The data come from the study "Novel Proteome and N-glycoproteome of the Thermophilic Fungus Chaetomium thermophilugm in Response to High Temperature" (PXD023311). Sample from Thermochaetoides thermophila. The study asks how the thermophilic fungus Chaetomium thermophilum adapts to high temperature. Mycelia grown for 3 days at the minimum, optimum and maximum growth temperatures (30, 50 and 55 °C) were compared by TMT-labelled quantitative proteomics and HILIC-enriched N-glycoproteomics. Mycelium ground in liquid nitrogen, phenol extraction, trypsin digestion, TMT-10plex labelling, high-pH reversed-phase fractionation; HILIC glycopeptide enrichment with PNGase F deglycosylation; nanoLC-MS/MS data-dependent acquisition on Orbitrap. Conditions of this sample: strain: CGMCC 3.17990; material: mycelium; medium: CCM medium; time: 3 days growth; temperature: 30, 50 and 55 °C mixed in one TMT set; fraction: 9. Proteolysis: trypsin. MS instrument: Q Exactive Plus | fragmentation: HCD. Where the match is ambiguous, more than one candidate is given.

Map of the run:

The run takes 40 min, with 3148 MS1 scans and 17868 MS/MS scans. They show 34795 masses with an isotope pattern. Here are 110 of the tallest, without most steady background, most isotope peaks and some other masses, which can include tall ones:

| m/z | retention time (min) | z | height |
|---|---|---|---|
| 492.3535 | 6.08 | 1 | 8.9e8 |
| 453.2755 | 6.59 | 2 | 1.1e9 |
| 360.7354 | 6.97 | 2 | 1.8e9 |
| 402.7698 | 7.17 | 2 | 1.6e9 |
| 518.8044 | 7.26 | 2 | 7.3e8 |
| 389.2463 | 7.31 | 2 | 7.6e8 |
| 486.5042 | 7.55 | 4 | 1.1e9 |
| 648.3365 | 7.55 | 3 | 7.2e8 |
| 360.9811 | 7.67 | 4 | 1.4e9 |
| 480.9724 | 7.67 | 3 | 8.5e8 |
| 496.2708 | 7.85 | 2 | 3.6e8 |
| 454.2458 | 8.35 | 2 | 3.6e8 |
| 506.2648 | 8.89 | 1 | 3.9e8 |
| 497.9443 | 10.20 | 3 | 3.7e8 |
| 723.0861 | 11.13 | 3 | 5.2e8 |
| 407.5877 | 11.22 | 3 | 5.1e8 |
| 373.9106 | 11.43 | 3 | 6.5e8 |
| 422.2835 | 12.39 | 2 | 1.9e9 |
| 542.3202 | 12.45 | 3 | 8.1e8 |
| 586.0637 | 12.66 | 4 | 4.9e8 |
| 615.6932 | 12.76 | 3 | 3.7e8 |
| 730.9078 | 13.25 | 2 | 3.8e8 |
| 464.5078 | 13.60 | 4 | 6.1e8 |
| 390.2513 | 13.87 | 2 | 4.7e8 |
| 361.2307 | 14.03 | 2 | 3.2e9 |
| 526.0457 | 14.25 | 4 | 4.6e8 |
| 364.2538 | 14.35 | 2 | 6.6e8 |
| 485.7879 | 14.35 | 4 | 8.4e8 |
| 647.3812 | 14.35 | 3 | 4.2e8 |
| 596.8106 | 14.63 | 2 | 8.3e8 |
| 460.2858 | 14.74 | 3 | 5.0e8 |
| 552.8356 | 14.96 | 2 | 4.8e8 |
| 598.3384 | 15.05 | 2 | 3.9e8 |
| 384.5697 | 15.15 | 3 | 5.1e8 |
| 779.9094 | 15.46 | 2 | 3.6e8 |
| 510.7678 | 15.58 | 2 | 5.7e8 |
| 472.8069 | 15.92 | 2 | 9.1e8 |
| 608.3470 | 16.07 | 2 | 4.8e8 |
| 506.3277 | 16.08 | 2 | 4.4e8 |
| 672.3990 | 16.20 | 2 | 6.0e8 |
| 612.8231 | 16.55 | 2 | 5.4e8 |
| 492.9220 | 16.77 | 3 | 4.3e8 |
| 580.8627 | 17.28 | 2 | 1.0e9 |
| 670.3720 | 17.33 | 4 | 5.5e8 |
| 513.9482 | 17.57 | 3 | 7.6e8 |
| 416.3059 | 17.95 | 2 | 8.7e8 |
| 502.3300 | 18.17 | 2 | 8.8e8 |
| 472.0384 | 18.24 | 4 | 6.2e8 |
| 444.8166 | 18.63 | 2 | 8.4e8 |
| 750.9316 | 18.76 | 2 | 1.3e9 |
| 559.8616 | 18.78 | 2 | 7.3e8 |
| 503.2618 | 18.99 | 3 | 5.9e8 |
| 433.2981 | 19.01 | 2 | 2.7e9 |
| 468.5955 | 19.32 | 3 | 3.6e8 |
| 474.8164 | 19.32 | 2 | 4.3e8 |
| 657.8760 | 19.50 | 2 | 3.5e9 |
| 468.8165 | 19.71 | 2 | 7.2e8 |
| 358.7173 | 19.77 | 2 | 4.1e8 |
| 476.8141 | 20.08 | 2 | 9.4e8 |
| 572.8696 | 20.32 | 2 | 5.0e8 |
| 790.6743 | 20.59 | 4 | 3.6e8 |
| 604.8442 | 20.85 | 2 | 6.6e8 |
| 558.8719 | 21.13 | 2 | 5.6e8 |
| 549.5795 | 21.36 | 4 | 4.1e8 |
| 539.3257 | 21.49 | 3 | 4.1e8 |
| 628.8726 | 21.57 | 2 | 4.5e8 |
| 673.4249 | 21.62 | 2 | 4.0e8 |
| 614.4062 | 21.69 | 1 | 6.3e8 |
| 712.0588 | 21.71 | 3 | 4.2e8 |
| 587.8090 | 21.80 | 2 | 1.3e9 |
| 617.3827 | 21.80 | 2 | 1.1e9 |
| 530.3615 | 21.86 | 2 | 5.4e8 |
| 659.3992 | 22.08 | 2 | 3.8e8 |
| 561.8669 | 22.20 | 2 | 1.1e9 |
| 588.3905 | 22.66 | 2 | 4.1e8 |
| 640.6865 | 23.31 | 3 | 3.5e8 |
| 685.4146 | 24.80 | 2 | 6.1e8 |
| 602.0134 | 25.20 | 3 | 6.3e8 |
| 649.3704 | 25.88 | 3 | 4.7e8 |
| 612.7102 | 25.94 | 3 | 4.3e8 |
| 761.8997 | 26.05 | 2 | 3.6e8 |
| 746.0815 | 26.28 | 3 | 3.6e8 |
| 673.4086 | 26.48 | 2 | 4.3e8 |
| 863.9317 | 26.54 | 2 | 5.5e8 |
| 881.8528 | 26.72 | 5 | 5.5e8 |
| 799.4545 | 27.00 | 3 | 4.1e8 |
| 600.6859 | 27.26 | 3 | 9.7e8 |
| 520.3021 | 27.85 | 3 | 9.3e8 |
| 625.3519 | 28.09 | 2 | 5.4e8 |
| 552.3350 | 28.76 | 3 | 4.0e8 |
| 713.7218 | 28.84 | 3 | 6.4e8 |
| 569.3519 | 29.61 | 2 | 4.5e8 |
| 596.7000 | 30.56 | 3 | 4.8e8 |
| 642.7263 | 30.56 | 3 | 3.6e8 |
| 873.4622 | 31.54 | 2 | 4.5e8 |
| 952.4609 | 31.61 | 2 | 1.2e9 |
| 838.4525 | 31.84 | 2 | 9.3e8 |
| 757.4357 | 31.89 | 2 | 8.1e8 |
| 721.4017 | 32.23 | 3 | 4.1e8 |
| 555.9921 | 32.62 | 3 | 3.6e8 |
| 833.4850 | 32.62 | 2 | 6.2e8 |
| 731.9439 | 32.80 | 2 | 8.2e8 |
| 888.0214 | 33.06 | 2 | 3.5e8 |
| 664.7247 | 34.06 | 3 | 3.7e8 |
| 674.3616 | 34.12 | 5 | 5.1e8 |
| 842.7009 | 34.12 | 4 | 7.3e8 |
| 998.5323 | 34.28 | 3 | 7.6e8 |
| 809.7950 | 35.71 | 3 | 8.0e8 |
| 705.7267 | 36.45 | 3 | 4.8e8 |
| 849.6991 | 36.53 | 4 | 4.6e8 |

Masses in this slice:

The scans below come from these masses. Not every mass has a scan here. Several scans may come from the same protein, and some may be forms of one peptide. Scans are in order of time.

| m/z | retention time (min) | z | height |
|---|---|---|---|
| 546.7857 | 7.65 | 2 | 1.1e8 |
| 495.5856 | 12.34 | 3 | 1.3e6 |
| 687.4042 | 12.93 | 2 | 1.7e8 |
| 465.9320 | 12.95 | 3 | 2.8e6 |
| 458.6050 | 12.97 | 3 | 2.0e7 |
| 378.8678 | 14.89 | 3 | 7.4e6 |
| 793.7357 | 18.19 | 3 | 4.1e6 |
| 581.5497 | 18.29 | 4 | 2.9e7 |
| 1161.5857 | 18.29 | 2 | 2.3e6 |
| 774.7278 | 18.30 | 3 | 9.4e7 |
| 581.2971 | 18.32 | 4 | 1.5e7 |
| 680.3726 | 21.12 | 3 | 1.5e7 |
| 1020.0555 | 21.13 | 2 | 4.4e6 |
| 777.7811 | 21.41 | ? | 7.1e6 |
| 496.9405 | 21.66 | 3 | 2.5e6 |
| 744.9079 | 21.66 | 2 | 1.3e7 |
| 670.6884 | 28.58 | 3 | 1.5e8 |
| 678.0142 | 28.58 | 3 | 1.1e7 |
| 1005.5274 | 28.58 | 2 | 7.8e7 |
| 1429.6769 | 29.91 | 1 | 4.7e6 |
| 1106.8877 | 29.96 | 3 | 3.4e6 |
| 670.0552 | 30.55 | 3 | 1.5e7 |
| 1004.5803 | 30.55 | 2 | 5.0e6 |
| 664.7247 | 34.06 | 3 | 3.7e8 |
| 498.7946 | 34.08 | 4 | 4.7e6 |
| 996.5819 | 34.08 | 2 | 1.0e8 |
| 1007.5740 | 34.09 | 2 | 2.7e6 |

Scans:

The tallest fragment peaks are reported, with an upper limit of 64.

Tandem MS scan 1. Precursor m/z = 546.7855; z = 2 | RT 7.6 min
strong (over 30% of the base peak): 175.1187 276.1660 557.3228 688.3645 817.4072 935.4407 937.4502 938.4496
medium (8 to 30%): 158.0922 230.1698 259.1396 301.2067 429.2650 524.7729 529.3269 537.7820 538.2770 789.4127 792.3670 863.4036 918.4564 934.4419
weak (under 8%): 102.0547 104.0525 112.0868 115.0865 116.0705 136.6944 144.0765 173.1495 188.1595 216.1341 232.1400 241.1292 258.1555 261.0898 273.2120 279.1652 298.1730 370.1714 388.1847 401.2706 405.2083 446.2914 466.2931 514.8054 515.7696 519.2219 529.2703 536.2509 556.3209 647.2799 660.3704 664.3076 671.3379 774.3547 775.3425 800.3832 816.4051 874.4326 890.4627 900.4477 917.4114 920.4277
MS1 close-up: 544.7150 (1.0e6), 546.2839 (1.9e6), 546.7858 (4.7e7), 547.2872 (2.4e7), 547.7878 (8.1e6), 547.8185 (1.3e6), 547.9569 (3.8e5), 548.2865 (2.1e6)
Fragment assignments: 276.1660 = y2+; 817.4072 = b5+; 557.3228 = b3+; 175.1187 = y1+; 688.3645 = b4+; 230.1698 = cleaved tag; 429.2650 = b2+; 789.4127 = a5+; 301.2067 = b1+; 259.1396 = y2-NH3+; 792.3670 = y6+; 538.2770 = parent-NH3++; 158.0922 = y1-NH3+; 537.7820 = parent-H2O++; 918.4564 = b6+; 529.3269 = a3+; 273.2120 = a1+; 660.3704 = a4+; 664.3076 = y5+; 104.0525 = imm. M; 112.0868 = imm. R-NH3; 536.2509 = y4+; 401.2706 = a2+; 890.4627 = a6+; 800.3832 = b5-NH3+; 775.3425 = y6-NH3+; 102.0547 = imm. E; 261.0898 = int(ME); 671.3379 = b4-NH3+; 900.4477 = b6-H2O+; 405.2083 = y3+; 519.2219 = y4-NH3+; 388.1847 = y3-NH3+; 647.2799 = y5-NH3+; 258.1555 = y2-H2O+; 774.3547 = y6-H2O+
First choice: [TMT6plex]-AQQMETR, probability 99%
From: Putative GTP binding protein (CTHT_0061230, G0SF92, Chaetomium thermophilum)

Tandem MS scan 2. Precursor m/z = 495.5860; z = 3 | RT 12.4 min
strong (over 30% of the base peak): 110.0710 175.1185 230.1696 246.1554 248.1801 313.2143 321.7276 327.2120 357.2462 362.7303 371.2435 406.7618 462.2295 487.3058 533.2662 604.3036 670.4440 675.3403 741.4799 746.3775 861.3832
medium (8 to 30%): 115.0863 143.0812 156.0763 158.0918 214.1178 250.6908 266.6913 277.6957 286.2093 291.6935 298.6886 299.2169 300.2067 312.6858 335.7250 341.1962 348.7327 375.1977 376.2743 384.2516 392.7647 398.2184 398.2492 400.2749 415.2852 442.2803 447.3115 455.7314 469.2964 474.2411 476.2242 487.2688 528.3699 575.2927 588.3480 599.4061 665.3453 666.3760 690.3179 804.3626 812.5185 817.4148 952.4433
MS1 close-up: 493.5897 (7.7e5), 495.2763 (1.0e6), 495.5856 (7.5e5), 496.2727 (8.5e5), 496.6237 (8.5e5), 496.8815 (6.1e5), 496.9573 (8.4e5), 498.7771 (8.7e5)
Fragment assignments: 110.0710 = imm. H; 487.3058 = b3+; 175.1185 = y1+; 861.3832 = y7+; 230.1696 = cleaved tag; 455.7314 = b7++; 575.2927 = y4+; 400.2749 = b2+; 312.6858 = b4++; 476.2242 = y3+; 804.3626 = y6+; 690.3179 = y5+; 469.2964 = b3-H2O+; 341.1962 = b5++; 398.2184 = b6++; 158.0918 = y1-NH3+
First choice: [TMT6plex]-AVSHGNN[Deamidated]VWDR, probability 99%
From: Lactoylglutathione lyase (CTHT_0043200, G0SAR3, Chaetomium thermophilum)

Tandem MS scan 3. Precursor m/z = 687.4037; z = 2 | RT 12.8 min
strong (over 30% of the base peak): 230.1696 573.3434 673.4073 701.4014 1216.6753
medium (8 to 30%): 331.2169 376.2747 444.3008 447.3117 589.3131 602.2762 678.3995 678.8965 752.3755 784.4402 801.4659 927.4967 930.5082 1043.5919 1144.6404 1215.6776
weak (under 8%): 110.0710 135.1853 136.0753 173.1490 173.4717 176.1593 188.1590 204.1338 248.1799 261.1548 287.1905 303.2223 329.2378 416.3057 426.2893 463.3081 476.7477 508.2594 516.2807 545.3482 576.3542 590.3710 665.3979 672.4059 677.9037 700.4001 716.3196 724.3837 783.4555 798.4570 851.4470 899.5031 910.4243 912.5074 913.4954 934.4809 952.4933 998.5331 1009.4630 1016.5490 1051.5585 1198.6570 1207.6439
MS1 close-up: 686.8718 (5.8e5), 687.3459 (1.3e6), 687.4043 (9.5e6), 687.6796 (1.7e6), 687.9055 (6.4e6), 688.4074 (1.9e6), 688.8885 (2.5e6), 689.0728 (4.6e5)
Fragment assignments: 673.4073 = y4+; 701.4014 = b4+; 573.3434 = b3+; 230.1696 = cleaved tag; 331.2169 = b1+; 447.3117 = y2+; 930.5082 = y6+; 678.8965 = parent-NH3++; 678.3995 = parent-H2O++; 801.4659 = y5+; 1043.5919 = y7+; 444.3008 = b2+; 376.2747 = y1+; 927.4967 = b6+; 784.4402 = y5-NH3+; 998.5331 = b7+; 545.3482 = a3+; 416.3057 = a2+; 303.2223 = a1+; 783.4555 = y5-H2O+; 576.3542 = y3+; 426.2893 = b2-H2O+; 899.5031 = a6+; 798.4570 = b5+
First choice: [TMT6plex]-TIEQPEAK[TMT6plex], probability 99%
From: Lactoylglutathione lyase (CTHT_0043200, G0SAR3, Chaetomium thermophilum)

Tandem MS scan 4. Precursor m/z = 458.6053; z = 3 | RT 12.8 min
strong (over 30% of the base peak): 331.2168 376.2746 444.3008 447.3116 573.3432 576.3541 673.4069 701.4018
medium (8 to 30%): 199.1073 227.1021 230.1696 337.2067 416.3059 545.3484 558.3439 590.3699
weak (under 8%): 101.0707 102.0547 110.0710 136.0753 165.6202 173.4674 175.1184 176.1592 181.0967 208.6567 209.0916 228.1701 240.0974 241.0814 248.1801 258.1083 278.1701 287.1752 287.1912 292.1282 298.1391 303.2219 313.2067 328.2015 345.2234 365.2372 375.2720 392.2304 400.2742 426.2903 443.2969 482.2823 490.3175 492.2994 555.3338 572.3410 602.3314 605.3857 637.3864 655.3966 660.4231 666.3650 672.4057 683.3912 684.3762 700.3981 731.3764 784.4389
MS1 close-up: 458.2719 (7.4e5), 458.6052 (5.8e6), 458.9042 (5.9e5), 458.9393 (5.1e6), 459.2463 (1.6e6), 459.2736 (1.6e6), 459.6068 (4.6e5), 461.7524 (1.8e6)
The same neutral mass as scan 3, in a different charge state and at about the same time. Recurring here: that scan's b1+, b2+, b3+, b4+, y1+, y2+, y3+ and y4+.
Fragment assignments: 447.3116 = y2+; 573.3432 = b3+; 673.4069 = y4+; 444.3008 = b2+; 701.4018 = b4+; 576.3541 = y3+; 376.2746 = y1+; 331.2168 = b1+; 558.3439 = y3-H2O+; 230.1696 = cleaved tag; 337.2067 = y4++; 545.3484 = a3+; 199.1073 = int(PE-CO); 227.1021 = int(PE); 416.3059 = a2+; 328.2015 = y4-H2O++; 102.0547 = imm. E; 684.3762 = b4-NH3+; 209.0916 = int(PE-H2O); 303.2219 = a1+; 426.2903 = b2-H2O+; 240.0974 = int(EQ-H2O); 655.3966 = y4-H2O+; 683.3912 = b4-H2O+; 101.0707 = imm. Q; 392.2304 = y5-H2O++; 298.1391 = int(PEA); 555.3338 = b3-H2O+; 784.4389 = y5-NH3+; 258.1083 = int(EQ)
First choice: [TMT6plex]-TIEQPEAK[TMT6plex], probability 99%
From: Lactoylglutathione lyase (CTHT_0043200, G0SAR3, Chaetomium thermophilum)

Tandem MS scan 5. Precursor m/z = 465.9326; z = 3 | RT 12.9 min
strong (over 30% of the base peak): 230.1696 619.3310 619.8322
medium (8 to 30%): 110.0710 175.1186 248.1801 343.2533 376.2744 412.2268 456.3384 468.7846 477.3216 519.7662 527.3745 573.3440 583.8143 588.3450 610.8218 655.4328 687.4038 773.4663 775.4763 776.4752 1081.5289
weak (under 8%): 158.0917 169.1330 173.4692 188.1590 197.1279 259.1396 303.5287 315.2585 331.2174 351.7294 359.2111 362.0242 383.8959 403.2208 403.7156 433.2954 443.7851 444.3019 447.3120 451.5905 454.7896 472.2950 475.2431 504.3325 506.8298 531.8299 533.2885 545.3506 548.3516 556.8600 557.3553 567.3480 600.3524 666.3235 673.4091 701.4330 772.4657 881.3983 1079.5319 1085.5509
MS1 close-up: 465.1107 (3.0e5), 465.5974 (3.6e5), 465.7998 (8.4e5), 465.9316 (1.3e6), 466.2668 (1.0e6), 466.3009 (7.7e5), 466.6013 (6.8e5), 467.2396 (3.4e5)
Fragment assignments: 230.1696 = cleaved tag; 376.2744 = y1+; 412.2268 = y5++; 573.3440 = b3+; 447.3120 = y2+; 331.2174 = b1+; 533.2885 = y7++; 444.3019 = b2+; 403.7156 = y5-NH3++; 403.2208 = y5-H2O++; 545.3506 = a3+
First choice: [TMT6plex]-TIEQPEAK[TMT6plex] and a sodium ion in place of a proton (+21.982 Da), position not fixed by the fragments, probability 40% / something else, probability 60%
From: Lactoylglutathione lyase (CTHT_0043200, G0SAR3, Chaetomium thermophilum), if the peptide is right

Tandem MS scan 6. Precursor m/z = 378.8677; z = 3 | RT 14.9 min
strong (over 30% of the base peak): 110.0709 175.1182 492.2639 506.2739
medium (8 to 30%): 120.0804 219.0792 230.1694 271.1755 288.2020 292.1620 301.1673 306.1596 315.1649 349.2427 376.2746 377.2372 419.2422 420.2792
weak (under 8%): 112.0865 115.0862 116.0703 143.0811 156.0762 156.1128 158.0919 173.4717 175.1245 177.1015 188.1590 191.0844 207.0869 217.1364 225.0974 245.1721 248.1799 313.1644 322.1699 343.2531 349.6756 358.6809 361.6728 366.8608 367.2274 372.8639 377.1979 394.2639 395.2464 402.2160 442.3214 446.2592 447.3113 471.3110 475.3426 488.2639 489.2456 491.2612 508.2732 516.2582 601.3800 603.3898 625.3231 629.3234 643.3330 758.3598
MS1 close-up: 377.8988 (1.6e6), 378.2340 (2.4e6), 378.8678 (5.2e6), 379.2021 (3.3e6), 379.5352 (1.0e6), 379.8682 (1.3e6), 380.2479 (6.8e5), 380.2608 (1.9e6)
Fragment assignments: 110.0709 = imm. H; 492.2639 = b2+; 506.2739 = y4+; 175.1182 = y1+; 230.1694 = cleaved tag; 419.2422 = y3+; 271.1755 = y2-NH3+; 377.2372 = b1+; 315.1649 = b3++; 120.0804 = imm. F; 288.2020 = y2+; 306.1596 = b3-H2O++; 219.0792 = int(SM); 349.2427 = a1+; 313.1644 = y5-H2O++; 158.0919 = y1-NH3+; 191.0844 = int(SM-CO); 372.8639 = parent-H2O+++; 322.1699 = y5++; 643.3330 = y5+; 225.0974 = int(HS); 349.6756 = b4-H2O++; 488.2639 = y4-H2O+; 402.2160 = y3-NH3+; 112.0865 = imm. R-NH3; 358.6809 = b4++; 625.3231 = y5-H2O+; 489.2456 = y4-NH3+; 207.0869 = int(HS-H2O); 629.3234 = b3+; 758.3598 = y6+
First choice: [TMT6plex]-FN[Deamidated]HSMIR, probability 99%
From: Lactoylglutathione lyase (CTHT_0043200, G0SAR3, Chaetomium thermophilum)

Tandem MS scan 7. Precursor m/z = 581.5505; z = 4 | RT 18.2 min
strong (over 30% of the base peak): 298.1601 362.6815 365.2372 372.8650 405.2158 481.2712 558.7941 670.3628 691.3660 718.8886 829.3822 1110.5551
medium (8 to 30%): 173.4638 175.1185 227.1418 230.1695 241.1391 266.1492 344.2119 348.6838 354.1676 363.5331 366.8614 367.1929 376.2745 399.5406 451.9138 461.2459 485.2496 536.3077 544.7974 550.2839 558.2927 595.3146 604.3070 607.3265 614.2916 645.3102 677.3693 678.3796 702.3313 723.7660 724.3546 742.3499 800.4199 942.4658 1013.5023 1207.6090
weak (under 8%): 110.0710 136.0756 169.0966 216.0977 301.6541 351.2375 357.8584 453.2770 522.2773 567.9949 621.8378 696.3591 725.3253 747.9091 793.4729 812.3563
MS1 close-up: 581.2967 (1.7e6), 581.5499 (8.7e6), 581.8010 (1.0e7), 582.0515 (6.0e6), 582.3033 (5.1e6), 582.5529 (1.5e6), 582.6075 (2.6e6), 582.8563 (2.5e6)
Fragment assignments: 645.3102 = b10++; 702.3313 = b11++; 230.1695 = cleaved tag; 678.3796 = y4+; 376.2745 = y1+; 536.3077 = y2+; 110.0710 = imm. H
First choice: [TMT6plex]-GFGHTC[Carbamidomethyl]VSVDNIQAAC[Carbamidomethyl]K[TMT6plex] isolated at M+1, probability 45% / something else, probability 55%
From: Lactoylglutathione lyase (CTHT_0043200, G0SAR3, Chaetomium thermophilum), if the peptide is right

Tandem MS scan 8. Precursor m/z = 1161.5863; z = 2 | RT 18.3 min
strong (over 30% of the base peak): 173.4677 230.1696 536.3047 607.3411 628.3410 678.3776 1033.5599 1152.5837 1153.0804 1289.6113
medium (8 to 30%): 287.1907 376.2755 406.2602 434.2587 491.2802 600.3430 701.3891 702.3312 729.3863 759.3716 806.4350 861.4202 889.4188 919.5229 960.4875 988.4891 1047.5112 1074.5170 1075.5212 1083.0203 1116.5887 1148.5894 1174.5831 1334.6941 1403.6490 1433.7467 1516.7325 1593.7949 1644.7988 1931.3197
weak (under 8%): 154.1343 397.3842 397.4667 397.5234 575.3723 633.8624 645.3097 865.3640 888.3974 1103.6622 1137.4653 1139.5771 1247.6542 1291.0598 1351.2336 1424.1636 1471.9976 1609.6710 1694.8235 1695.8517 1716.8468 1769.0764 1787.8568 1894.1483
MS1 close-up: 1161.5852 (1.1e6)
Fragment assignments: 1153.0804 = parent-NH3++; 230.1696 = cleaved tag; 536.3047 = y2+; 1033.5599 = y7+; 678.3776 = y4+; 1289.6113 = b10+; 1152.5837 = parent-H2O++; 607.3411 = y3+; 628.3410 = b4+; 1148.5894 = y8+; 889.4188 = b6+; 1334.6941 = y10+; 376.2755 = y1+; 988.4891 = b7+; 806.4350 = y5+; 1075.5212 = b8+; 600.3430 = a4+; 729.3863 = b5+; 1403.6490 = b11+; 491.2802 = b3+; 434.2587 = b2+; 1644.7988 = b13+; 861.4202 = a6+; 960.4875 = a7+; 701.3891 = a5+; 1174.5831 = b9+; 702.3312 = b11++; 1516.7325 = b12+; 1593.7949 = y12+; 919.5229 = y6+; 287.1907 = b1+; 406.2602 = a2+; 1433.7467 = y11+; 645.3097 = b10++; 1694.8235 = y13+; 1247.6542 = y9+
First choice: [TMT6plex]-GFGHTC[Carbamidomethyl]VSVDNIQAAC[Carbamidomethyl]K[TMT6plex], probability 99%
From: Lactoylglutathione lyase (CTHT_0043200, G0SAR3, Chaetomium thermophilum)

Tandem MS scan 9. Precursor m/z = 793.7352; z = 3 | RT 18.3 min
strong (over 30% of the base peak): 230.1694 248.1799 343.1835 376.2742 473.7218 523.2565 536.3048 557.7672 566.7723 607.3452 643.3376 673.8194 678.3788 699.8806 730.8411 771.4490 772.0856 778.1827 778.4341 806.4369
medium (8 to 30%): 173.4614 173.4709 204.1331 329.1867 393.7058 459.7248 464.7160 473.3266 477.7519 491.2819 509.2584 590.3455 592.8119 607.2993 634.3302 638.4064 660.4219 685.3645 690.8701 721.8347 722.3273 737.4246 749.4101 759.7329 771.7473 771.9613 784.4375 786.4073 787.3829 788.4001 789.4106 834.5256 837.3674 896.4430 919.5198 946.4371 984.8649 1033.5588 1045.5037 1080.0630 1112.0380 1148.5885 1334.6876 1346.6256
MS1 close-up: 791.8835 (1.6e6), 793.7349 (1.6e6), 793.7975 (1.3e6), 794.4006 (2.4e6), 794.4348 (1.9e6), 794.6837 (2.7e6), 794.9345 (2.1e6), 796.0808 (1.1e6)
Relative to scan 8, this peptide measures about 57.03 Da heavier. Recurring here: scan 8's y2+, y3+, y4+, y5+, y6+, y7+, y8+ and y10+. Moved by the same mass: scan 8's b4+ to 685.3645, b5+ to 786.4073, b6+ to 946.4371, b7+ to 1045.5037, b10+ to 1346.6256.
Fragment assignments: 678.3788 = y4+; 230.1694 = cleaved tag; 673.8194 = b10++; 730.8411 = b11++; 806.4369 = y5+; 473.7218 = b6++; 607.3452 = y3+; 557.7672 = b8-H2O++; 536.3048 = y2+; 376.2742 = y1+; 523.2565 = b7++; 566.7723 = b8++; 343.1835 = b4++; 789.4106 = y5-NH3+; 787.3829 = b12++; 393.7058 = b5++; 464.7160 = b6-H2O++; 491.2819 = b3+; 1148.5885 = y8+; 786.4073 = b5+; 685.3645 = b4+; 722.3273 = b11-NH3++; 919.5198 = y6+; 607.2993 = b9-H2O++; 1045.5037 = b7+; 1033.5588 = y7+; 721.8347 = b11-H2O++; 946.4371 = b6+; 1346.6256 = b10+; 1334.6876 = y10+
First choice: [TMT6plex]-GFGH[Carbamidomethyl]TC[Carbamidomethyl]VSVDNIQAAC[Carbamidomethyl]K[TMT6plex], probability 75% / something else, probability 25%
From: Lactoylglutathione lyase (CTHT_0043200, G0SAR3, Chaetomium thermophilum), if the peptide is right

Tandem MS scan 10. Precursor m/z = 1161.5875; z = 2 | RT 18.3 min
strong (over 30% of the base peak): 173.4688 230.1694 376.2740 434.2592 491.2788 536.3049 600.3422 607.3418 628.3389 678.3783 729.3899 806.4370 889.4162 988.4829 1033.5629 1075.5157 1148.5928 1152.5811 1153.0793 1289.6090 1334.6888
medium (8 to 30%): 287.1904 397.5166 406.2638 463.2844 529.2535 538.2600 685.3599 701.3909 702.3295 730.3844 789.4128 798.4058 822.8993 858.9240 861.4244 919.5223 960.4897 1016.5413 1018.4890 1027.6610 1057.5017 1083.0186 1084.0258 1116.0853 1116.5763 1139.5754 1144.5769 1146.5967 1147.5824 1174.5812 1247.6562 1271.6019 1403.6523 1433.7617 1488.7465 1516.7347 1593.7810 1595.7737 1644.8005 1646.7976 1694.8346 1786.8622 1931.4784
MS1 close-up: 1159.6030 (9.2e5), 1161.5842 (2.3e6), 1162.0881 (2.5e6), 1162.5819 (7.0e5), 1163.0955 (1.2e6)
The same precursor as scan 8 and at about the same time. Recurring here: scan 8's y6+, y7+, y8+, y9+, y10+, y11+, y12+ and y13+.
Fragment assignments: 1153.0793 = parent-NH3++; 230.1694 = cleaved tag; 607.3418 = y3+; 678.3783 = y4+; 536.3049 = y2+; 628.3389 = b4+; 1033.5629 = y7+; 376.2740 = y1+; 806.4370 = y5+; 1289.6090 = b10+; 1334.6888 = y10+; 1152.5811 = parent-H2O++; 1148.5928 = y8+; 889.4162 = b6+; 600.3422 = a4+; 988.4829 = b7+; 1075.5157 = b8+; 491.2788 = b3+; 434.2592 = b2+; 729.3899 = b5+; 287.1904 = b1+; 919.5223 = y6+; 1403.6523 = b11+; 701.3909 = a5+; 861.4244 = a6+; 960.4897 = a7+; 1593.7810 = y12+; 1433.7617 = y11+; 1694.8346 = y13+; 702.3295 = b11++; 789.4128 = y5-NH3+; 1174.5812 = b9+; 1057.5017 = b8-H2O+; 406.2638 = a2+; 1516.7347 = b12+; 1247.6562 = y9+; 1786.8622 = b15+; 1488.7465 = a12+; 822.8993 = b13++; 1018.4890 = y16++; 1644.8005 = b13+; 529.2535 = b8-H2O++; 1271.6019 = b10-H2O+; 463.2844 = a3+; 1016.5413 = y7-NH3+; 538.2600 = b8++
First choice: [TMT6plex]-GFGHTC[Carbamidomethyl]VSVDNIQAAC[Carbamidomethyl]K[TMT6plex], probability 99%
From: Lactoylglutathione lyase (CTHT_0043200, G0SAR3, Chaetomium thermophilum)

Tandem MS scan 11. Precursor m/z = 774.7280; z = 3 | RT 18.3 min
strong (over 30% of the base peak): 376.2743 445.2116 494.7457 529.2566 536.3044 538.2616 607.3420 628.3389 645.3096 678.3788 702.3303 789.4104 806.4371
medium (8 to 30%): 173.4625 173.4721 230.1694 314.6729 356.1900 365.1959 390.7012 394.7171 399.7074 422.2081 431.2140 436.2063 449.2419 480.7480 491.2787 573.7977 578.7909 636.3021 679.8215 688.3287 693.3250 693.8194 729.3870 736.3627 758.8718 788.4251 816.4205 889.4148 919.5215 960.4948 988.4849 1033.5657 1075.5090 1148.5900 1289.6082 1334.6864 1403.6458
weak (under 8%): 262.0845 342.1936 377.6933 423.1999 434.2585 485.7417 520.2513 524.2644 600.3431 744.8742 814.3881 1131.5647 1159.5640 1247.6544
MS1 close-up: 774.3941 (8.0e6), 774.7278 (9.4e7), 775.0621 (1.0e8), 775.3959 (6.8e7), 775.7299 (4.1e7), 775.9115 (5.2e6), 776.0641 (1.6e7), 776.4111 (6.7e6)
The same neutral mass as scan 10, in a different charge state and at about the same time. The peaks in common include scan 10's y3+, y4+, y5+, y6+, y7+, y8+, y9+ and y10+.
Fragment assignments: 678.3788 = y4+; 806.4371 = y5+; 529.2566 = b8-H2O++; 607.3420 = y3+; 645.3096 = b10++; 536.3044 = y2+; 702.3303 = b11++; 445.2116 = b6++; 494.7457 = b7++; 538.2616 = b8++; 376.2743 = y1+; 628.3389 = b4+; 789.4104 = y5-NH3+; 1148.5900 = y8+; 758.8718 = b12++; 436.2063 = b6-H2O++; 578.7909 = b9-H2O++; 889.4148 = b6+; 230.1694 = cleaved tag; 729.3870 = b5+; 919.5215 = y6+; 988.4849 = b7+; 365.1959 = b5++; 1033.5657 = y7+; 693.8194 = b11-NH3++; 1403.6458 = b11+; 693.3250 = b11-H2O++; 636.3021 = b10-H2O++; 1075.5090 = b8+; 1334.6864 = y10+; 356.1900 = b5-H2O++; 1289.6082 = b10+; 491.2787 = b3+; 960.4948 = a7+; 314.6729 = b4++; 600.3431 = a4+; 1247.6544 = y9+; 434.2585 = b2+; 814.3881 = b13-NH3++; 262.0845 = int(TC[Carbamidomethyl]); 485.7417 = b7-H2O++; 1131.5647 = y8-NH3+
First choice: [TMT6plex]-GFGHTC[Carbamidomethyl]VSVDNIQAAC[Carbamidomethyl]K[TMT6plex], probability 99%
From: Lactoylglutathione lyase (CTHT_0043200, G0SAR3, Chaetomium thermophilum)

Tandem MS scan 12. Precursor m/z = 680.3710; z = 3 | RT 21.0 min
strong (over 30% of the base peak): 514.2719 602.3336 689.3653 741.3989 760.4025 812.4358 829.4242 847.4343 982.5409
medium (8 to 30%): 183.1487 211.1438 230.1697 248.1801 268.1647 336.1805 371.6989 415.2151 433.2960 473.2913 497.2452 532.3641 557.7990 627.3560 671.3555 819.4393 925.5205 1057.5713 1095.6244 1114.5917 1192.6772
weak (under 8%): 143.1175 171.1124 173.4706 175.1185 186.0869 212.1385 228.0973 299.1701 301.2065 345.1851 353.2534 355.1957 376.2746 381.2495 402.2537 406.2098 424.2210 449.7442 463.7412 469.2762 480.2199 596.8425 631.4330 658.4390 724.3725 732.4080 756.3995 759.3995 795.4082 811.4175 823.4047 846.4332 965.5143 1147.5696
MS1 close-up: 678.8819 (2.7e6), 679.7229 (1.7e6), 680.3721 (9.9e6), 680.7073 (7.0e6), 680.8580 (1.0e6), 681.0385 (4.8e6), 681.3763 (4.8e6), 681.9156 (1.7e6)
Fragment assignments: 847.4343 = b7+; 982.5409 = y9+; 812.4358 = y7+; 514.2719 = y4+; 829.4242 = b7-H2O+; 741.3989 = y6+; 760.4025 = b6+; 689.3653 = b5+; 602.3336 = b4+; 183.1487 = int(PI-CO); 268.1647 = int(PIG); 1114.5917 = b10+; 925.5205 = y8+; 1192.6772 = y11+; 671.3555 = b5-H2O+; 627.3560 = y5+; 497.2452 = y4-NH3+; 1095.6244 = y10+; 819.4393 = y16++; 473.2913 = b3+; 1057.5713 = b9+; 211.1438 = int(PI); 230.1697 = cleaved tag; 175.1185 = y1+; 732.4080 = a6+; 795.4082 = y7-NH3+; 965.5143 = y9-NH3+; 724.3725 = y6-NH3+; 402.2537 = b2+; 596.8425 = y11++; 143.1175 = int(IG-CO); 355.1957 = int(SPIG); 186.0869 = int(AN); 299.1701 = int(IAN); 171.1124 = int(IG); 301.2065 = b1+; 381.2495 = int(PIGI)
First choice: [TMT6plex]-ATAESASPIGIANLPNQR, probability 99%
From: Putative GTP binding protein (CTHT_0061230, G0SF92, Chaetomium thermophilum)

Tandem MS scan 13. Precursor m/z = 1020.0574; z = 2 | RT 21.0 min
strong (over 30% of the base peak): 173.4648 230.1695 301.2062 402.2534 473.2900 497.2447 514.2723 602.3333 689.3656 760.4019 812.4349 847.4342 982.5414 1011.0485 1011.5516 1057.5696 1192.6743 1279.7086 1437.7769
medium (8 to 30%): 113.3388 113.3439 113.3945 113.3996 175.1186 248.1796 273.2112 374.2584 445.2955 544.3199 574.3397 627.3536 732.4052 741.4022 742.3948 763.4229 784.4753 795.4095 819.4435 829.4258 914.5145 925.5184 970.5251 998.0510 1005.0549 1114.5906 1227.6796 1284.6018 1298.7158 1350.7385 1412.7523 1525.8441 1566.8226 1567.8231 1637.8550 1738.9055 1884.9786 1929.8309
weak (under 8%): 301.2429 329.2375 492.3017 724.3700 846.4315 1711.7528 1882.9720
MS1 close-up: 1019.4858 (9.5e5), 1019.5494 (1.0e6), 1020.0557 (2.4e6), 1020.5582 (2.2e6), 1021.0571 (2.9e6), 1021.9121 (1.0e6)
Same neutral mass as scan 12, at another charge and at about the same time. Shared peaks include that scan's y1+, y4+, y5+, y6+, y7+, y8+, y9+ and y11+.
Fragment assignments: 847.4342 = b7+; 1192.6743 = y11+; 1011.5516 = parent-H2O++ M+1; 602.3333 = b4+; 230.1695 = cleaved tag; 514.2723 = y4+; 760.4019 = b6+; 1279.7086 = y12+; 1437.7769 = y14+; 689.3656 = b5+; 1011.0485 = parent-H2O++; 982.5414 = y9+; 301.2062 = b1+; 497.2447 = y4-NH3+; 402.2534 = b2+; 812.4349 = y7+; 473.2900 = b3+; 1057.5696 = b9+; 1114.5906 = b10+; 1350.7385 = y13+; 1412.7523 = b13+; 175.1186 = y1+; 273.2112 = a1+; 829.4258 = b7-H2O+; 1227.6796 = b11+; 1567.8231 = y15+ M+1; 1566.8226 = y15+; 819.4435 = a7+; 741.4022 = y6+; 627.3536 = y5+; 1738.9055 = y17+; 1525.8441 = b14+; 1637.8550 = y16+; 574.3397 = a4+; 1298.7158 = b12+; 742.3948 = b6-H2O+; 925.5184 = y8+; 732.4052 = a6+; 795.4095 = y7-NH3+; 374.2584 = a2+; 445.2955 = a3+; 724.3700 = y6-NH3+
First choice: [TMT6plex]-ATAESASPIGIANLPNQR, probability 99%
From: Putative GTP binding protein (CTHT_0061230, G0SF92, Chaetomium thermophilum)

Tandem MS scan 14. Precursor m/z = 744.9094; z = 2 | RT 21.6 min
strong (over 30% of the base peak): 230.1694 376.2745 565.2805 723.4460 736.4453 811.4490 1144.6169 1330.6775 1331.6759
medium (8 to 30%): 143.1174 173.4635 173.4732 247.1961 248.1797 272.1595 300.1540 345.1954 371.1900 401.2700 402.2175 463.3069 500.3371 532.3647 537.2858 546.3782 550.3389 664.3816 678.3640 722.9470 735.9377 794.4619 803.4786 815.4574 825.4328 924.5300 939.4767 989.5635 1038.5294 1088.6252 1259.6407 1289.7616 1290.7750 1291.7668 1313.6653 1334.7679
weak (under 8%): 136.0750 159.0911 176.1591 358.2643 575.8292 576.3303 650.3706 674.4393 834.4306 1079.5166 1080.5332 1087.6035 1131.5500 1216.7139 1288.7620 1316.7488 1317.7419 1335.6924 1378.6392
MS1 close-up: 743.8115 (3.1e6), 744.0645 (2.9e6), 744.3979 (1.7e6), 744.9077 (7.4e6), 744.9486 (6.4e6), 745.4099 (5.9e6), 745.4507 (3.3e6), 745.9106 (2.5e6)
Fragment assignments: 230.1694 = cleaved tag; 376.2745 = y1+; 811.4490 = y5+; 565.2805 = b3+; 1144.6169 = y8+; 678.3640 = b4+; 664.3816 = y4+; 924.5300 = y6+; 537.2858 = a3+; 345.1954 = b1+; 550.3389 = y3+; 825.4328 = b5+; 939.4767 = b6+; 402.2175 = b2+; 463.3069 = y2+; 650.3706 = a4+; 1087.6035 = y7+; 136.0750 = imm. Y; 358.2643 = y1-H2O+
First choice: [TMT6plex]-DGYLFNSSK[TMT6plex], probability 99%
From: VOC domain-containing protein (CTHT_0042060, G0SAF2, Chaetomium thermophilum)

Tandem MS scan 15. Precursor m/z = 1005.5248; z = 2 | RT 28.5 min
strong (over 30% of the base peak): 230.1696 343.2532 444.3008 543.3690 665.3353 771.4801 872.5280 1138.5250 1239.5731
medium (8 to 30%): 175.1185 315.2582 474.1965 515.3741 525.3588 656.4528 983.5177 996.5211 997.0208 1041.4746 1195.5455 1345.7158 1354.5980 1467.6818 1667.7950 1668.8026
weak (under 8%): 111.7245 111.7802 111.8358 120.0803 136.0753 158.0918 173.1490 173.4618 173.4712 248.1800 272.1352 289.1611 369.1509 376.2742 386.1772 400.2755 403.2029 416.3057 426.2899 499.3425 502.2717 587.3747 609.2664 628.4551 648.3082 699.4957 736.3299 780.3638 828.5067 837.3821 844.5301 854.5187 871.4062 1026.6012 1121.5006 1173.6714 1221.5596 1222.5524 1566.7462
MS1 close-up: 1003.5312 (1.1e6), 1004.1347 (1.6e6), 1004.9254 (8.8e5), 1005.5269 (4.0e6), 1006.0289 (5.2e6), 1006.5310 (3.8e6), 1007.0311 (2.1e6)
Fragment assignments: 771.4801 = b5+; 665.3353 = y5+; 1239.5731 = y11+; 230.1696 = cleaved tag; 444.3008 = b2+; 543.3690 = b3+; 1138.5250 = y10+; 343.2532 = b1+; 872.5280 = b6+; 656.4528 = b4+; 315.2582 = a1+; 1354.5980 = y12+; 997.0208 = parent-NH3++; 1467.6818 = y13+; 515.3741 = a3+; 1345.7158 = b11+; 175.1185 = y1+; 996.5211 = parent-H2O++; 1668.8026 = y15+ M+1; 1667.7950 = y15+; 525.3588 = b3-H2O+; 1041.4746 = y9+; 474.1965 = int(PGFGD); 386.1772 = y3-NH3+; 1121.5006 = y10-NH3+; 1566.7462 = y14+; 136.0753 = imm. Y; 1026.6012 = b8+; 1222.5524 = y11-NH3+; 426.2899 = b2-H2O+; 416.3057 = a2+; 837.3821 = y7+; 844.5301 = a6+; 272.1352 = y2-NH3+; 289.1611 = y2+; 1221.5596 = y11-H2O+; 403.2029 = y3+; 628.4551 = a4+; 502.2717 = y4+; 120.0803 = imm. F; 1173.6714 = b9+; 780.3638 = y6+; 648.3082 = y5-NH3+; 854.5187 = b6-H2O+; 158.0918 = y1-NH3+
First choice: [TMT6plex]-LTVIDTPGFGDYVNNR, probability 99%
From: Putative GTP binding protein (CTHT_0061230, G0SF92, Chaetomium thermophilum)

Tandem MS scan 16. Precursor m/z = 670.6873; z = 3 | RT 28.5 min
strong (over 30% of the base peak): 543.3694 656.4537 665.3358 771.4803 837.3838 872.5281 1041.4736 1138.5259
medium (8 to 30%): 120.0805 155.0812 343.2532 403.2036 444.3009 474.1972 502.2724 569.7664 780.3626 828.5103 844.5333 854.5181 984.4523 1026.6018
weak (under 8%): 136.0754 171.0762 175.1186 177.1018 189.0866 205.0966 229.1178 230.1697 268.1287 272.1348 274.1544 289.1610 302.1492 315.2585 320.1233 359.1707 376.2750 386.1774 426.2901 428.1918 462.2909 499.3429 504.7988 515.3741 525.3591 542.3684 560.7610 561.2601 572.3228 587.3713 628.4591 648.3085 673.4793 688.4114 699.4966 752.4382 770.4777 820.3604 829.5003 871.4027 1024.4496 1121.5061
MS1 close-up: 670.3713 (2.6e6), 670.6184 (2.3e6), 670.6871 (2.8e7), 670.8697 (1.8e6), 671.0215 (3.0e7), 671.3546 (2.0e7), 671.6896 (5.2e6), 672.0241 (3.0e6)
Same neutral mass as scan 15, in a different charge state and at about the same time. Shared peaks include scan 15's y2+, y3+, y4+, y5+, y6+, y7+, y9+ and y10+.
Fragment assignments: 771.4803 = b5+; 837.3838 = y7+; 543.3694 = b3+; 665.3358 = y5+; 1041.4736 = y9+; 872.5281 = b6+; 656.4537 = b4+; 1138.5259 = y10+; 120.0805 = imm. F; 984.4523 = y8+; 569.7664 = y10++; 155.0812 = int(PG); 444.3009 = b2+; 780.3626 = y6+; 502.2724 = y4+; 403.2036 = y3+; 1026.6018 = b8+; 854.5181 = b6-H2O+; 343.2532 = b1+; 474.1972 = int(PGFGD); 844.5333 = a6+; 136.0754 = imm. Y; 515.3741 = a3+; 230.1697 = cleaved tag; 175.1186 = y1+; 525.3591 = b3-H2O+; 229.1178 = int(ID); 302.1492 = int(PGF); 386.1774 = y3-NH3+; 359.1707 = int(PGFG); 289.1610 = y2+; 1024.4496 = y9-NH3+; 320.1233 = int(FGD); 820.3604 = y7-NH3+; 628.4591 = a4+; 1121.5061 = y10-NH3+; 272.1348 = y2-NH3+; 315.2585 = a1+; 561.2601 = y10-H2O++ M+1; 177.1018 = int(GF-CO); 560.7610 = y10-H2O++; 648.3085 = y5-NH3+; 426.2901 = b2-H2O+; 205.0966 = int(GF)
First choice: [TMT6plex]-LTVIDTPGFGDYVNNR, probability 99%
From: Putative GTP binding protein (CTHT_0061230, G0SF92, Chaetomium thermophilum)

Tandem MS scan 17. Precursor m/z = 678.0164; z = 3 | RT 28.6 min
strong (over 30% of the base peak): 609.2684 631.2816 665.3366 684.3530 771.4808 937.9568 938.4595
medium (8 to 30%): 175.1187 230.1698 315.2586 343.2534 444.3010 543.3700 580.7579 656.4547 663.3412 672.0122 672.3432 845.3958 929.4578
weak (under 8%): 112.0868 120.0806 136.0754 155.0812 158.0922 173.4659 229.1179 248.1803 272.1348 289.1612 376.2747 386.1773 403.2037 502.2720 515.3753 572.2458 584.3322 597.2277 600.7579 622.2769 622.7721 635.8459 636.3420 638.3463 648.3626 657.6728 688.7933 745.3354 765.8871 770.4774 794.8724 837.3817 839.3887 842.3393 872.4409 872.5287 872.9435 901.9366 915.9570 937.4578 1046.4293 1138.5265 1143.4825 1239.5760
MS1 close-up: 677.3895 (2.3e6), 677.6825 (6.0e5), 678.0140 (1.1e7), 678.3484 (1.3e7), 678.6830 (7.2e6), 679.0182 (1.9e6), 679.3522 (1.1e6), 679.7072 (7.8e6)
Fragment assignments: -
First choice: no reliable match

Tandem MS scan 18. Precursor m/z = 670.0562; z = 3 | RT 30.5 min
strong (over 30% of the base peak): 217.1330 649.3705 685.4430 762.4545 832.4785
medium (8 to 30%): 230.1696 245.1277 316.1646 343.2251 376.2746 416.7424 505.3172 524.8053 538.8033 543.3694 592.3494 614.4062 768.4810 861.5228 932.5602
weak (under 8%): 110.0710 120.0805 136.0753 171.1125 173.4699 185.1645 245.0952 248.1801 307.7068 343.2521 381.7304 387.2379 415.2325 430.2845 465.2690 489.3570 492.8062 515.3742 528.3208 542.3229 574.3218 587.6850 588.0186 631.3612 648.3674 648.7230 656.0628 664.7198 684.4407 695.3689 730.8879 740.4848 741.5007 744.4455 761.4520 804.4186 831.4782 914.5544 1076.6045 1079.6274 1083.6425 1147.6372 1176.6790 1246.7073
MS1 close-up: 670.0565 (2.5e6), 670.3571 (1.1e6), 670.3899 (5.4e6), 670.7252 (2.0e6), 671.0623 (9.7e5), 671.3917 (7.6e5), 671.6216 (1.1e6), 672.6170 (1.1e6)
Fragment assignments: 832.4785 = b6+; 649.3705 = y4+; 685.4430 = b5+; 762.4545 = y5+; 217.1330 = int(PF-CO); 316.1646 = int(PFA); 614.4062 = b4+; 592.3494 = y3+; 376.2746 = y1+; 861.5228 = y6+; 932.5602 = y7+; 245.1277 = int(PF); 543.3694 = b3+; 768.4810 = b6-CH4SO+; 230.1696 = cleaved tag; 505.3172 = y2+; 1176.6790 = y9+; 631.3612 = y4-H2O+; 1147.6372 = b9+; 415.2325 = int(PFAV); 430.2845 = b2+; 120.0805 = imm. F; 744.4455 = y5-H2O+; 648.7230 = parent-CH4SO+++; 1246.7073 = b10+; 1076.6045 = b8+; 245.0952 = int(M[Oxidation]P); 1079.6274 = y8+; 1083.6425 = b9-CH4SO+; 914.5544 = y7-H2O+; 171.1125 = int(AV); 515.3742 = a3+; 528.3208 = int(PFAVI); 381.7304 = y5++
First choice: [TMT6plex]-SLIAAM[Oxidation]PFAVIGSEK[TMT6plex], probability 98%
From: Putative GTP binding protein (CTHT_0061230, G0SF92, Chaetomium thermophilum)

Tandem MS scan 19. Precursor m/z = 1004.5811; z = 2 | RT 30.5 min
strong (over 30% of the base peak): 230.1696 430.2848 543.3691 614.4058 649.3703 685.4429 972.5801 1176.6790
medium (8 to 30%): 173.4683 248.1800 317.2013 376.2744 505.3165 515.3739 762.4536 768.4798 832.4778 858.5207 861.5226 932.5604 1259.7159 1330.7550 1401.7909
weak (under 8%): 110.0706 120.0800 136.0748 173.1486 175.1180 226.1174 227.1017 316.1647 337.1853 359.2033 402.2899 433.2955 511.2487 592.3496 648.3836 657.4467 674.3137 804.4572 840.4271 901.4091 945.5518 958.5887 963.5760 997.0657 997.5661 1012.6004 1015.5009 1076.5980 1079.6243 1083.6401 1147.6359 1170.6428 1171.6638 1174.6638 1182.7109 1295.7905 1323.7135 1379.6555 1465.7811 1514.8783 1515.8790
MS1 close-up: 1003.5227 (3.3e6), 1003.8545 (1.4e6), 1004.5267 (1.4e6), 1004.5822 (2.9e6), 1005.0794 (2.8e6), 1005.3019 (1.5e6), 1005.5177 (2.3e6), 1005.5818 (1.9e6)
The same neutral mass as scan 18, at another charge and at about the same time. The peaks in common include that scan's y2+, y3+, y4+, y5+, y6+, y7+, y8+ and y9+.
Fragment assignments: 972.5801 = parent-CH4SO++; 1176.6790 = y9+; 685.4429 = b5+; 614.4058 = b4+; 543.3691 = b3+; 430.2848 = b2+; 649.3703 = y4+; 230.1696 = cleaved tag; 768.4798 = b6-CH4SO+; 376.2744 = y1+; 762.4536 = y5+; 832.4778 = b6+; 1401.7909 = y12-CH4SO+; 861.5226 = y6+; 1259.7159 = y10-CH4SO+; 317.2013 = b1+; 515.3739 = a3+; 1330.7550 = y11-CH4SO+; 932.5604 = y7+; 505.3165 = y2+; 402.2899 = a2+; 1083.6401 = b9-CH4SO+; 1182.7109 = b10-CH4SO+; 592.3496 = y3+; 1295.7905 = b11-CH4SO+; 120.0800 = imm. F; 1465.7811 = y12+; 1079.6243 = y8+; 657.4467 = a5+; 1515.8790 = y13-CH4SO+ M+1; 1514.8783 = y13-CH4SO+; 1012.6004 = b8-CH4SO+; 316.1647 = int(PFA); 1076.5980 = b8+; 1323.7135 = y10+; 1147.6359 = b9+
First choice: [TMT6plex]-SLIAAM[Oxidation]PFAVIGSEK[TMT6plex], probability 99%
From: Putative GTP binding protein (CTHT_0061230, G0SF92, Chaetomium thermophilum)

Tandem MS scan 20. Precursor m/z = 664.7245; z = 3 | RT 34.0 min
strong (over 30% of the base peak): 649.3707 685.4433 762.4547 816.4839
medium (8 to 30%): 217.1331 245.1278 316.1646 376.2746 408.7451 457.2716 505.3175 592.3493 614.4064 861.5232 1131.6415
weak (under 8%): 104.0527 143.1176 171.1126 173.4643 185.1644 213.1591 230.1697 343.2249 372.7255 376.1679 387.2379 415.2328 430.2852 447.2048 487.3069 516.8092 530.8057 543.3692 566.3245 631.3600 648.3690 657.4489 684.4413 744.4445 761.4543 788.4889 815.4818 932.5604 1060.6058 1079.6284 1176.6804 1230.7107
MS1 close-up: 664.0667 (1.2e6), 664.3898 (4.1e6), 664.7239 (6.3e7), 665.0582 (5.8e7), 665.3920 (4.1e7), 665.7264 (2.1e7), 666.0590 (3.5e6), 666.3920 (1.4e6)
Relative to scan 18, this peptide measures about 16.00 Da lighter. The peaks in common include scan 18's y2+, y3+, y4+, y5+, y6+, y7+, y8+ and y9+. Shifted by that mass: that scan's b6+ to 816.4839, b8+ to 1060.6058, b9+ to 1131.6415, b10+ to 1230.7107.
Fragment assignments: 816.4839 = b6+; 649.3707 = y4+; 685.4433 = b5+; 762.4547 = y5+; 316.1646 = int(PFA); 592.3493 = y3+; 245.1278 = int(PF); 376.2746 = y1+; 614.4064 = b4+; 217.1331 = int(PF-CO); 861.5232 = y6+; 505.3175 = y2+; 1131.6415 = b9+; 104.0527 = imm. M; 230.1697 = cleaved tag; 543.3692 = b3+; 631.3600 = y4-H2O+; 788.4889 = a6+; 932.5604 = y7+; 1060.6058 = b8+; 415.2328 = int(PFAV); 430.2852 = b2+; 1230.7107 = b10+; 744.4445 = y5-H2O+; 1176.6804 = y9+; 185.1644 = int(VI-CO); 171.1126 = int(AV); 1079.6284 = y8+; 657.4489 = a5+; 447.2048 = int(AMPF); 376.1679 = int(MPF); 372.7255 = y5-H2O++; 213.1591 = int(VI); 143.1176 = int(AV-CO); 487.3069 = y2-H2O+
First choice: [TMT6plex]-SLIAAMPFAVIGSEK[TMT6plex], probability 99%
From: Putative GTP binding protein (CTHT_0061230, G0SF92, Chaetomium thermophilum)

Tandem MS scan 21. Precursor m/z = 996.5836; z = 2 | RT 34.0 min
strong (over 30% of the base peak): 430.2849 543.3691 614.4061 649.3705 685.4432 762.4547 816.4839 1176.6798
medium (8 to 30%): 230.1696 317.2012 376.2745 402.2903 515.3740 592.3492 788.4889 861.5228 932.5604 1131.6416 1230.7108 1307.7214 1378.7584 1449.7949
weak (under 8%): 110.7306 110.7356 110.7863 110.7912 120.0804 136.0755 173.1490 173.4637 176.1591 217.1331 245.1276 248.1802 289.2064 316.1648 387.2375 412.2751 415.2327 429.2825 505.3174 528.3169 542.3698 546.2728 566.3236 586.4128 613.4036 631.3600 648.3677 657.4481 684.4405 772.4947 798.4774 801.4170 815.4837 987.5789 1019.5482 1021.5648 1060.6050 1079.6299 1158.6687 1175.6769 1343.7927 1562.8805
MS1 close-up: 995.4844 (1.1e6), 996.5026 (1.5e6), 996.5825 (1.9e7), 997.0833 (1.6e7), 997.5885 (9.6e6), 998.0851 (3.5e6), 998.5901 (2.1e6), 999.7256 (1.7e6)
Same neutral mass as scan 20, at another charge and at about the same time. Shared peaks include scan 20's y2+, y3+, y4+, y5+, y6+, y7+, y8+ and y9+.
Fragment assignments: 685.4432 = b5+; 1176.6798 = y9+; 816.4839 = b6+; 614.4061 = b4+; 543.3691 = b3+; 649.3705 = y4+; 430.2849 = b2+; 762.4547 = y5+; 230.1696 = cleaved tag; 376.2745 = y1+; 317.2012 = b1+; 1307.7214 = y10+; 861.5228 = y6+; 1449.7949 = y12+; 1378.7584 = y11+; 932.5604 = y7+; 592.3492 = y3+; 402.2903 = a2+; 788.4889 = a6+; 515.3740 = a3+; 1230.7108 = b10+; 1131.6416 = b9+; 505.3174 = y2+; 316.1648 = int(PFA); 1060.6050 = b8+; 657.4481 = a5+; 1079.6299 = y8+; 415.2327 = int(PFAV); 987.5789 = parent-H2O++; 1343.7927 = b11+; 289.2064 = a1+; 1562.8805 = y13+; 1158.6687 = y9-H2O+; 586.4128 = a4+; 412.2751 = b2-H2O+; 528.3169 = int(PFAVI); 631.3600 = y4-H2O+; 245.1276 = int(PF); 798.4774 = b6-H2O+; 120.0804 = imm. F; 217.1331 = int(PF-CO)
First choice: [TMT6plex]-SLIAAMPFAVIGSEK[TMT6plex], probability 99%
From: Putative GTP binding protein (CTHT_0061230, G0SF92, Chaetomium thermophilum)

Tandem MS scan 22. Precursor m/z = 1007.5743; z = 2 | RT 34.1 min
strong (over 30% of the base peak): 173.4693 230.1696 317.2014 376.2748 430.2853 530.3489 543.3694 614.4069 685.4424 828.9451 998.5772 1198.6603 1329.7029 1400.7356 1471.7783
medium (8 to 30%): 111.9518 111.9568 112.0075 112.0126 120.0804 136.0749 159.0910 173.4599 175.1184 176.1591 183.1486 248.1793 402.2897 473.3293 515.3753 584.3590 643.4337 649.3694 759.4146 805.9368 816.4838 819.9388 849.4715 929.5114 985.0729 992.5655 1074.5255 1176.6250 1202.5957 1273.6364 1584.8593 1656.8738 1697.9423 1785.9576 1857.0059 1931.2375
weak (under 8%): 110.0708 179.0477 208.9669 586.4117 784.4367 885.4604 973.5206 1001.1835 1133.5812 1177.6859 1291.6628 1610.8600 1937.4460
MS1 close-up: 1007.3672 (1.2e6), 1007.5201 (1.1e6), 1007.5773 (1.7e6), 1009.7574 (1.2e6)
Compared with scan 21, this peptide measures about 21.98 Da heavier. Shared peaks include that scan's b1+, b2+, b3+, b4+, b5+, b6+ and y1+. Moved by the same mass: that scan's y5+ to 784.4367, y9+ to 1198.6603, y10+ to 1329.7029, y11+ to 1400.7356, y12+ to 1471.7783.
Fragment assignments: 230.1696 = cleaved tag; 1198.6603 = y9+; 685.4424 = b5+; 376.2748 = y1+; 1471.7783 = y12+; 1400.7356 = y11+; 614.4069 = b4+; 430.2853 = b2+; 543.3694 = b3+; 317.2014 = b1+; 1329.7029 = y10+; 816.4838 = b6+; 1584.8593 = y13+; 120.0804 = imm. F; 402.2897 = a2+; 1697.9423 = y14+; 515.3753 = a3+; 849.4715 = y14++; 586.4117 = a4+; 784.4367 = y5+
First choice: [TMT6plex]-SLIAAMPFAVIGSEK[TMT6plex] with a sodium ion in place of a proton (+21.982 Da); the site is not settled, probability 90%
From: Putative GTP binding protein (CTHT_0061230, G0SF92, Chaetomium thermophilum)

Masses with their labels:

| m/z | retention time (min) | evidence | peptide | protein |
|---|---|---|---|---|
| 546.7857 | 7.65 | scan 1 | [TMT6plex]-AQQMETR | Putative GTP binding protein (G0SF92) |
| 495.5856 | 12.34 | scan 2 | [TMT6plex]-AVSHGNN[Deamidated]VWDR | Lactoylglutathione lyase (G0SAR3) |
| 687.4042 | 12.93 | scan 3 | [TMT6plex]-TIEQPEAK[TMT6plex] | Lactoylglutathione lyase (G0SAR3) |
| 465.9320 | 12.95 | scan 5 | [TMT6plex]-TIEQPEAK[TMT6plex] with a sodium ion in place of a proton (+21.982 Da); the site is not settled (only a guess) | Lactoylglutathione lyase (G0SAR3), if the peptide is right |
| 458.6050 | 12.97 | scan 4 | [TMT6plex]-TIEQPEAK[TMT6plex] | Lactoylglutathione lyase (G0SAR3) |
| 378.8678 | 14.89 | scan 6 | [TMT6plex]-FN[Deamidated]HSMIR | Lactoylglutathione lyase (G0SAR3) |
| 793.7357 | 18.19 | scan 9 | [TMT6plex]-GFGH[Carbamidomethyl]TC[Carbamidomethyl]VSVDNIQAAC[Carbamidomethyl]K[TMT6plex] (uncertain) | Lactoylglutathione lyase (G0SAR3), if the peptide is right |
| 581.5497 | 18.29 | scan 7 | [TMT6plex]-GFGHTC[Carbamidomethyl]VSVDNIQAAC[Carbamidomethyl]K[TMT6plex] isolated at M+1 (only a guess) | Lactoylglutathione lyase (G0SAR3), if the peptide is right |
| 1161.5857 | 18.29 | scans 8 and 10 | [TMT6plex]-GFGHTC[Carbamidomethyl]VSVDNIQAAC[Carbamidomethyl]K[TMT6plex] | Lactoylglutathione lyase (G0SAR3) |
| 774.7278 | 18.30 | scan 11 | [TMT6plex]-GFGHTC[Carbamidomethyl]VSVDNIQAAC[Carbamidomethyl]K[TMT6plex] | Lactoylglutathione lyase (G0SAR3) |
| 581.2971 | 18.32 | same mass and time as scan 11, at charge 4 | [TMT6plex]-GFGHTC[Carbamidomethyl]VSVDNIQAAC[Carbamidomethyl]K[TMT6plex] | Lactoylglutathione lyase (G0SAR3) |
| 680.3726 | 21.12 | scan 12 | [TMT6plex]-ATAESASPIGIANLPNQR | Putative GTP binding protein (G0SF92) |
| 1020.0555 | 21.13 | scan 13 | [TMT6plex]-ATAESASPIGIANLPNQR | Putative GTP binding protein (G0SF92) |
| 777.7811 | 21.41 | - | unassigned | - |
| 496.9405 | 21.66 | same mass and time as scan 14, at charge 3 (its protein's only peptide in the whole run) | [TMT6plex]-DGYLFNSSK[TMT6plex] | VOC domain-containing protein (G0SAF2) (rests on one peptide) |
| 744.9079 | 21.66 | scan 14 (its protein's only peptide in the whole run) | [TMT6plex]-DGYLFNSSK[TMT6plex] | VOC domain-containing protein (G0SAF2) (rests on one peptide) |
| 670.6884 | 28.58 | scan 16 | [TMT6plex]-LTVIDTPGFGDYVNNR | Putative GTP binding protein (G0SF92) |
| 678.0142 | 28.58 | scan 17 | unassigned | - |
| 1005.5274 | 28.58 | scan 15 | [TMT6plex]-LTVIDTPGFGDYVNNR | Putative GTP binding protein (G0SF92) |
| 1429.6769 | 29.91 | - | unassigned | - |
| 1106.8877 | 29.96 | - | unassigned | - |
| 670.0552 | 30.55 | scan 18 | [TMT6plex]-SLIAAM[Oxidation]PFAVIGSEK[TMT6plex] | Putative GTP binding protein (G0SF92) |
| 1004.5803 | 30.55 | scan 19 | [TMT6plex]-SLIAAM[Oxidation]PFAVIGSEK[TMT6plex] | Putative GTP binding protein (G0SF92) |
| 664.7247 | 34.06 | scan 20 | [TMT6plex]-SLIAAMPFAVIGSEK[TMT6plex] | Putative GTP binding protein (G0SF92) |
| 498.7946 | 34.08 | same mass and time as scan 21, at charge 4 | [TMT6plex]-SLIAAMPFAVIGSEK[TMT6plex] | Putative GTP binding protein (G0SF92) |
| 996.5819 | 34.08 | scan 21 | [TMT6plex]-SLIAAMPFAVIGSEK[TMT6plex] | Putative GTP binding protein (G0SF92) |
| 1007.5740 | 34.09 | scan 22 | [TMT6plex]-SLIAAMPFAVIGSEK[TMT6plex] + a sodium ion in place of a proton (+21.982 Da) (site open) | Putative GTP binding protein (G0SF92) |

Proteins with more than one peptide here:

- Scans 1, 12, 13, 15, 16, 18, 19, 20, 21 and 22: 4 peptides of Putative GTP binding protein (CTHT_0061230, G0SF92, Chaetomium thermophilum). These scans cover residues 4-21, 92-107, 223-237 and 296-302 of its 385 residues.
- Scans 2, 3, 4, 6, 8, 10 and 11: 4 peptides of Lactoylglutathione lyase (CTHT_0043200, G0SAR3, Chaetomium thermophilum). These scans cover residues 12-18, 59-69, 99-115 and 199-206 of its 325 residues. Scans 5, 7 and 9 may belong here too.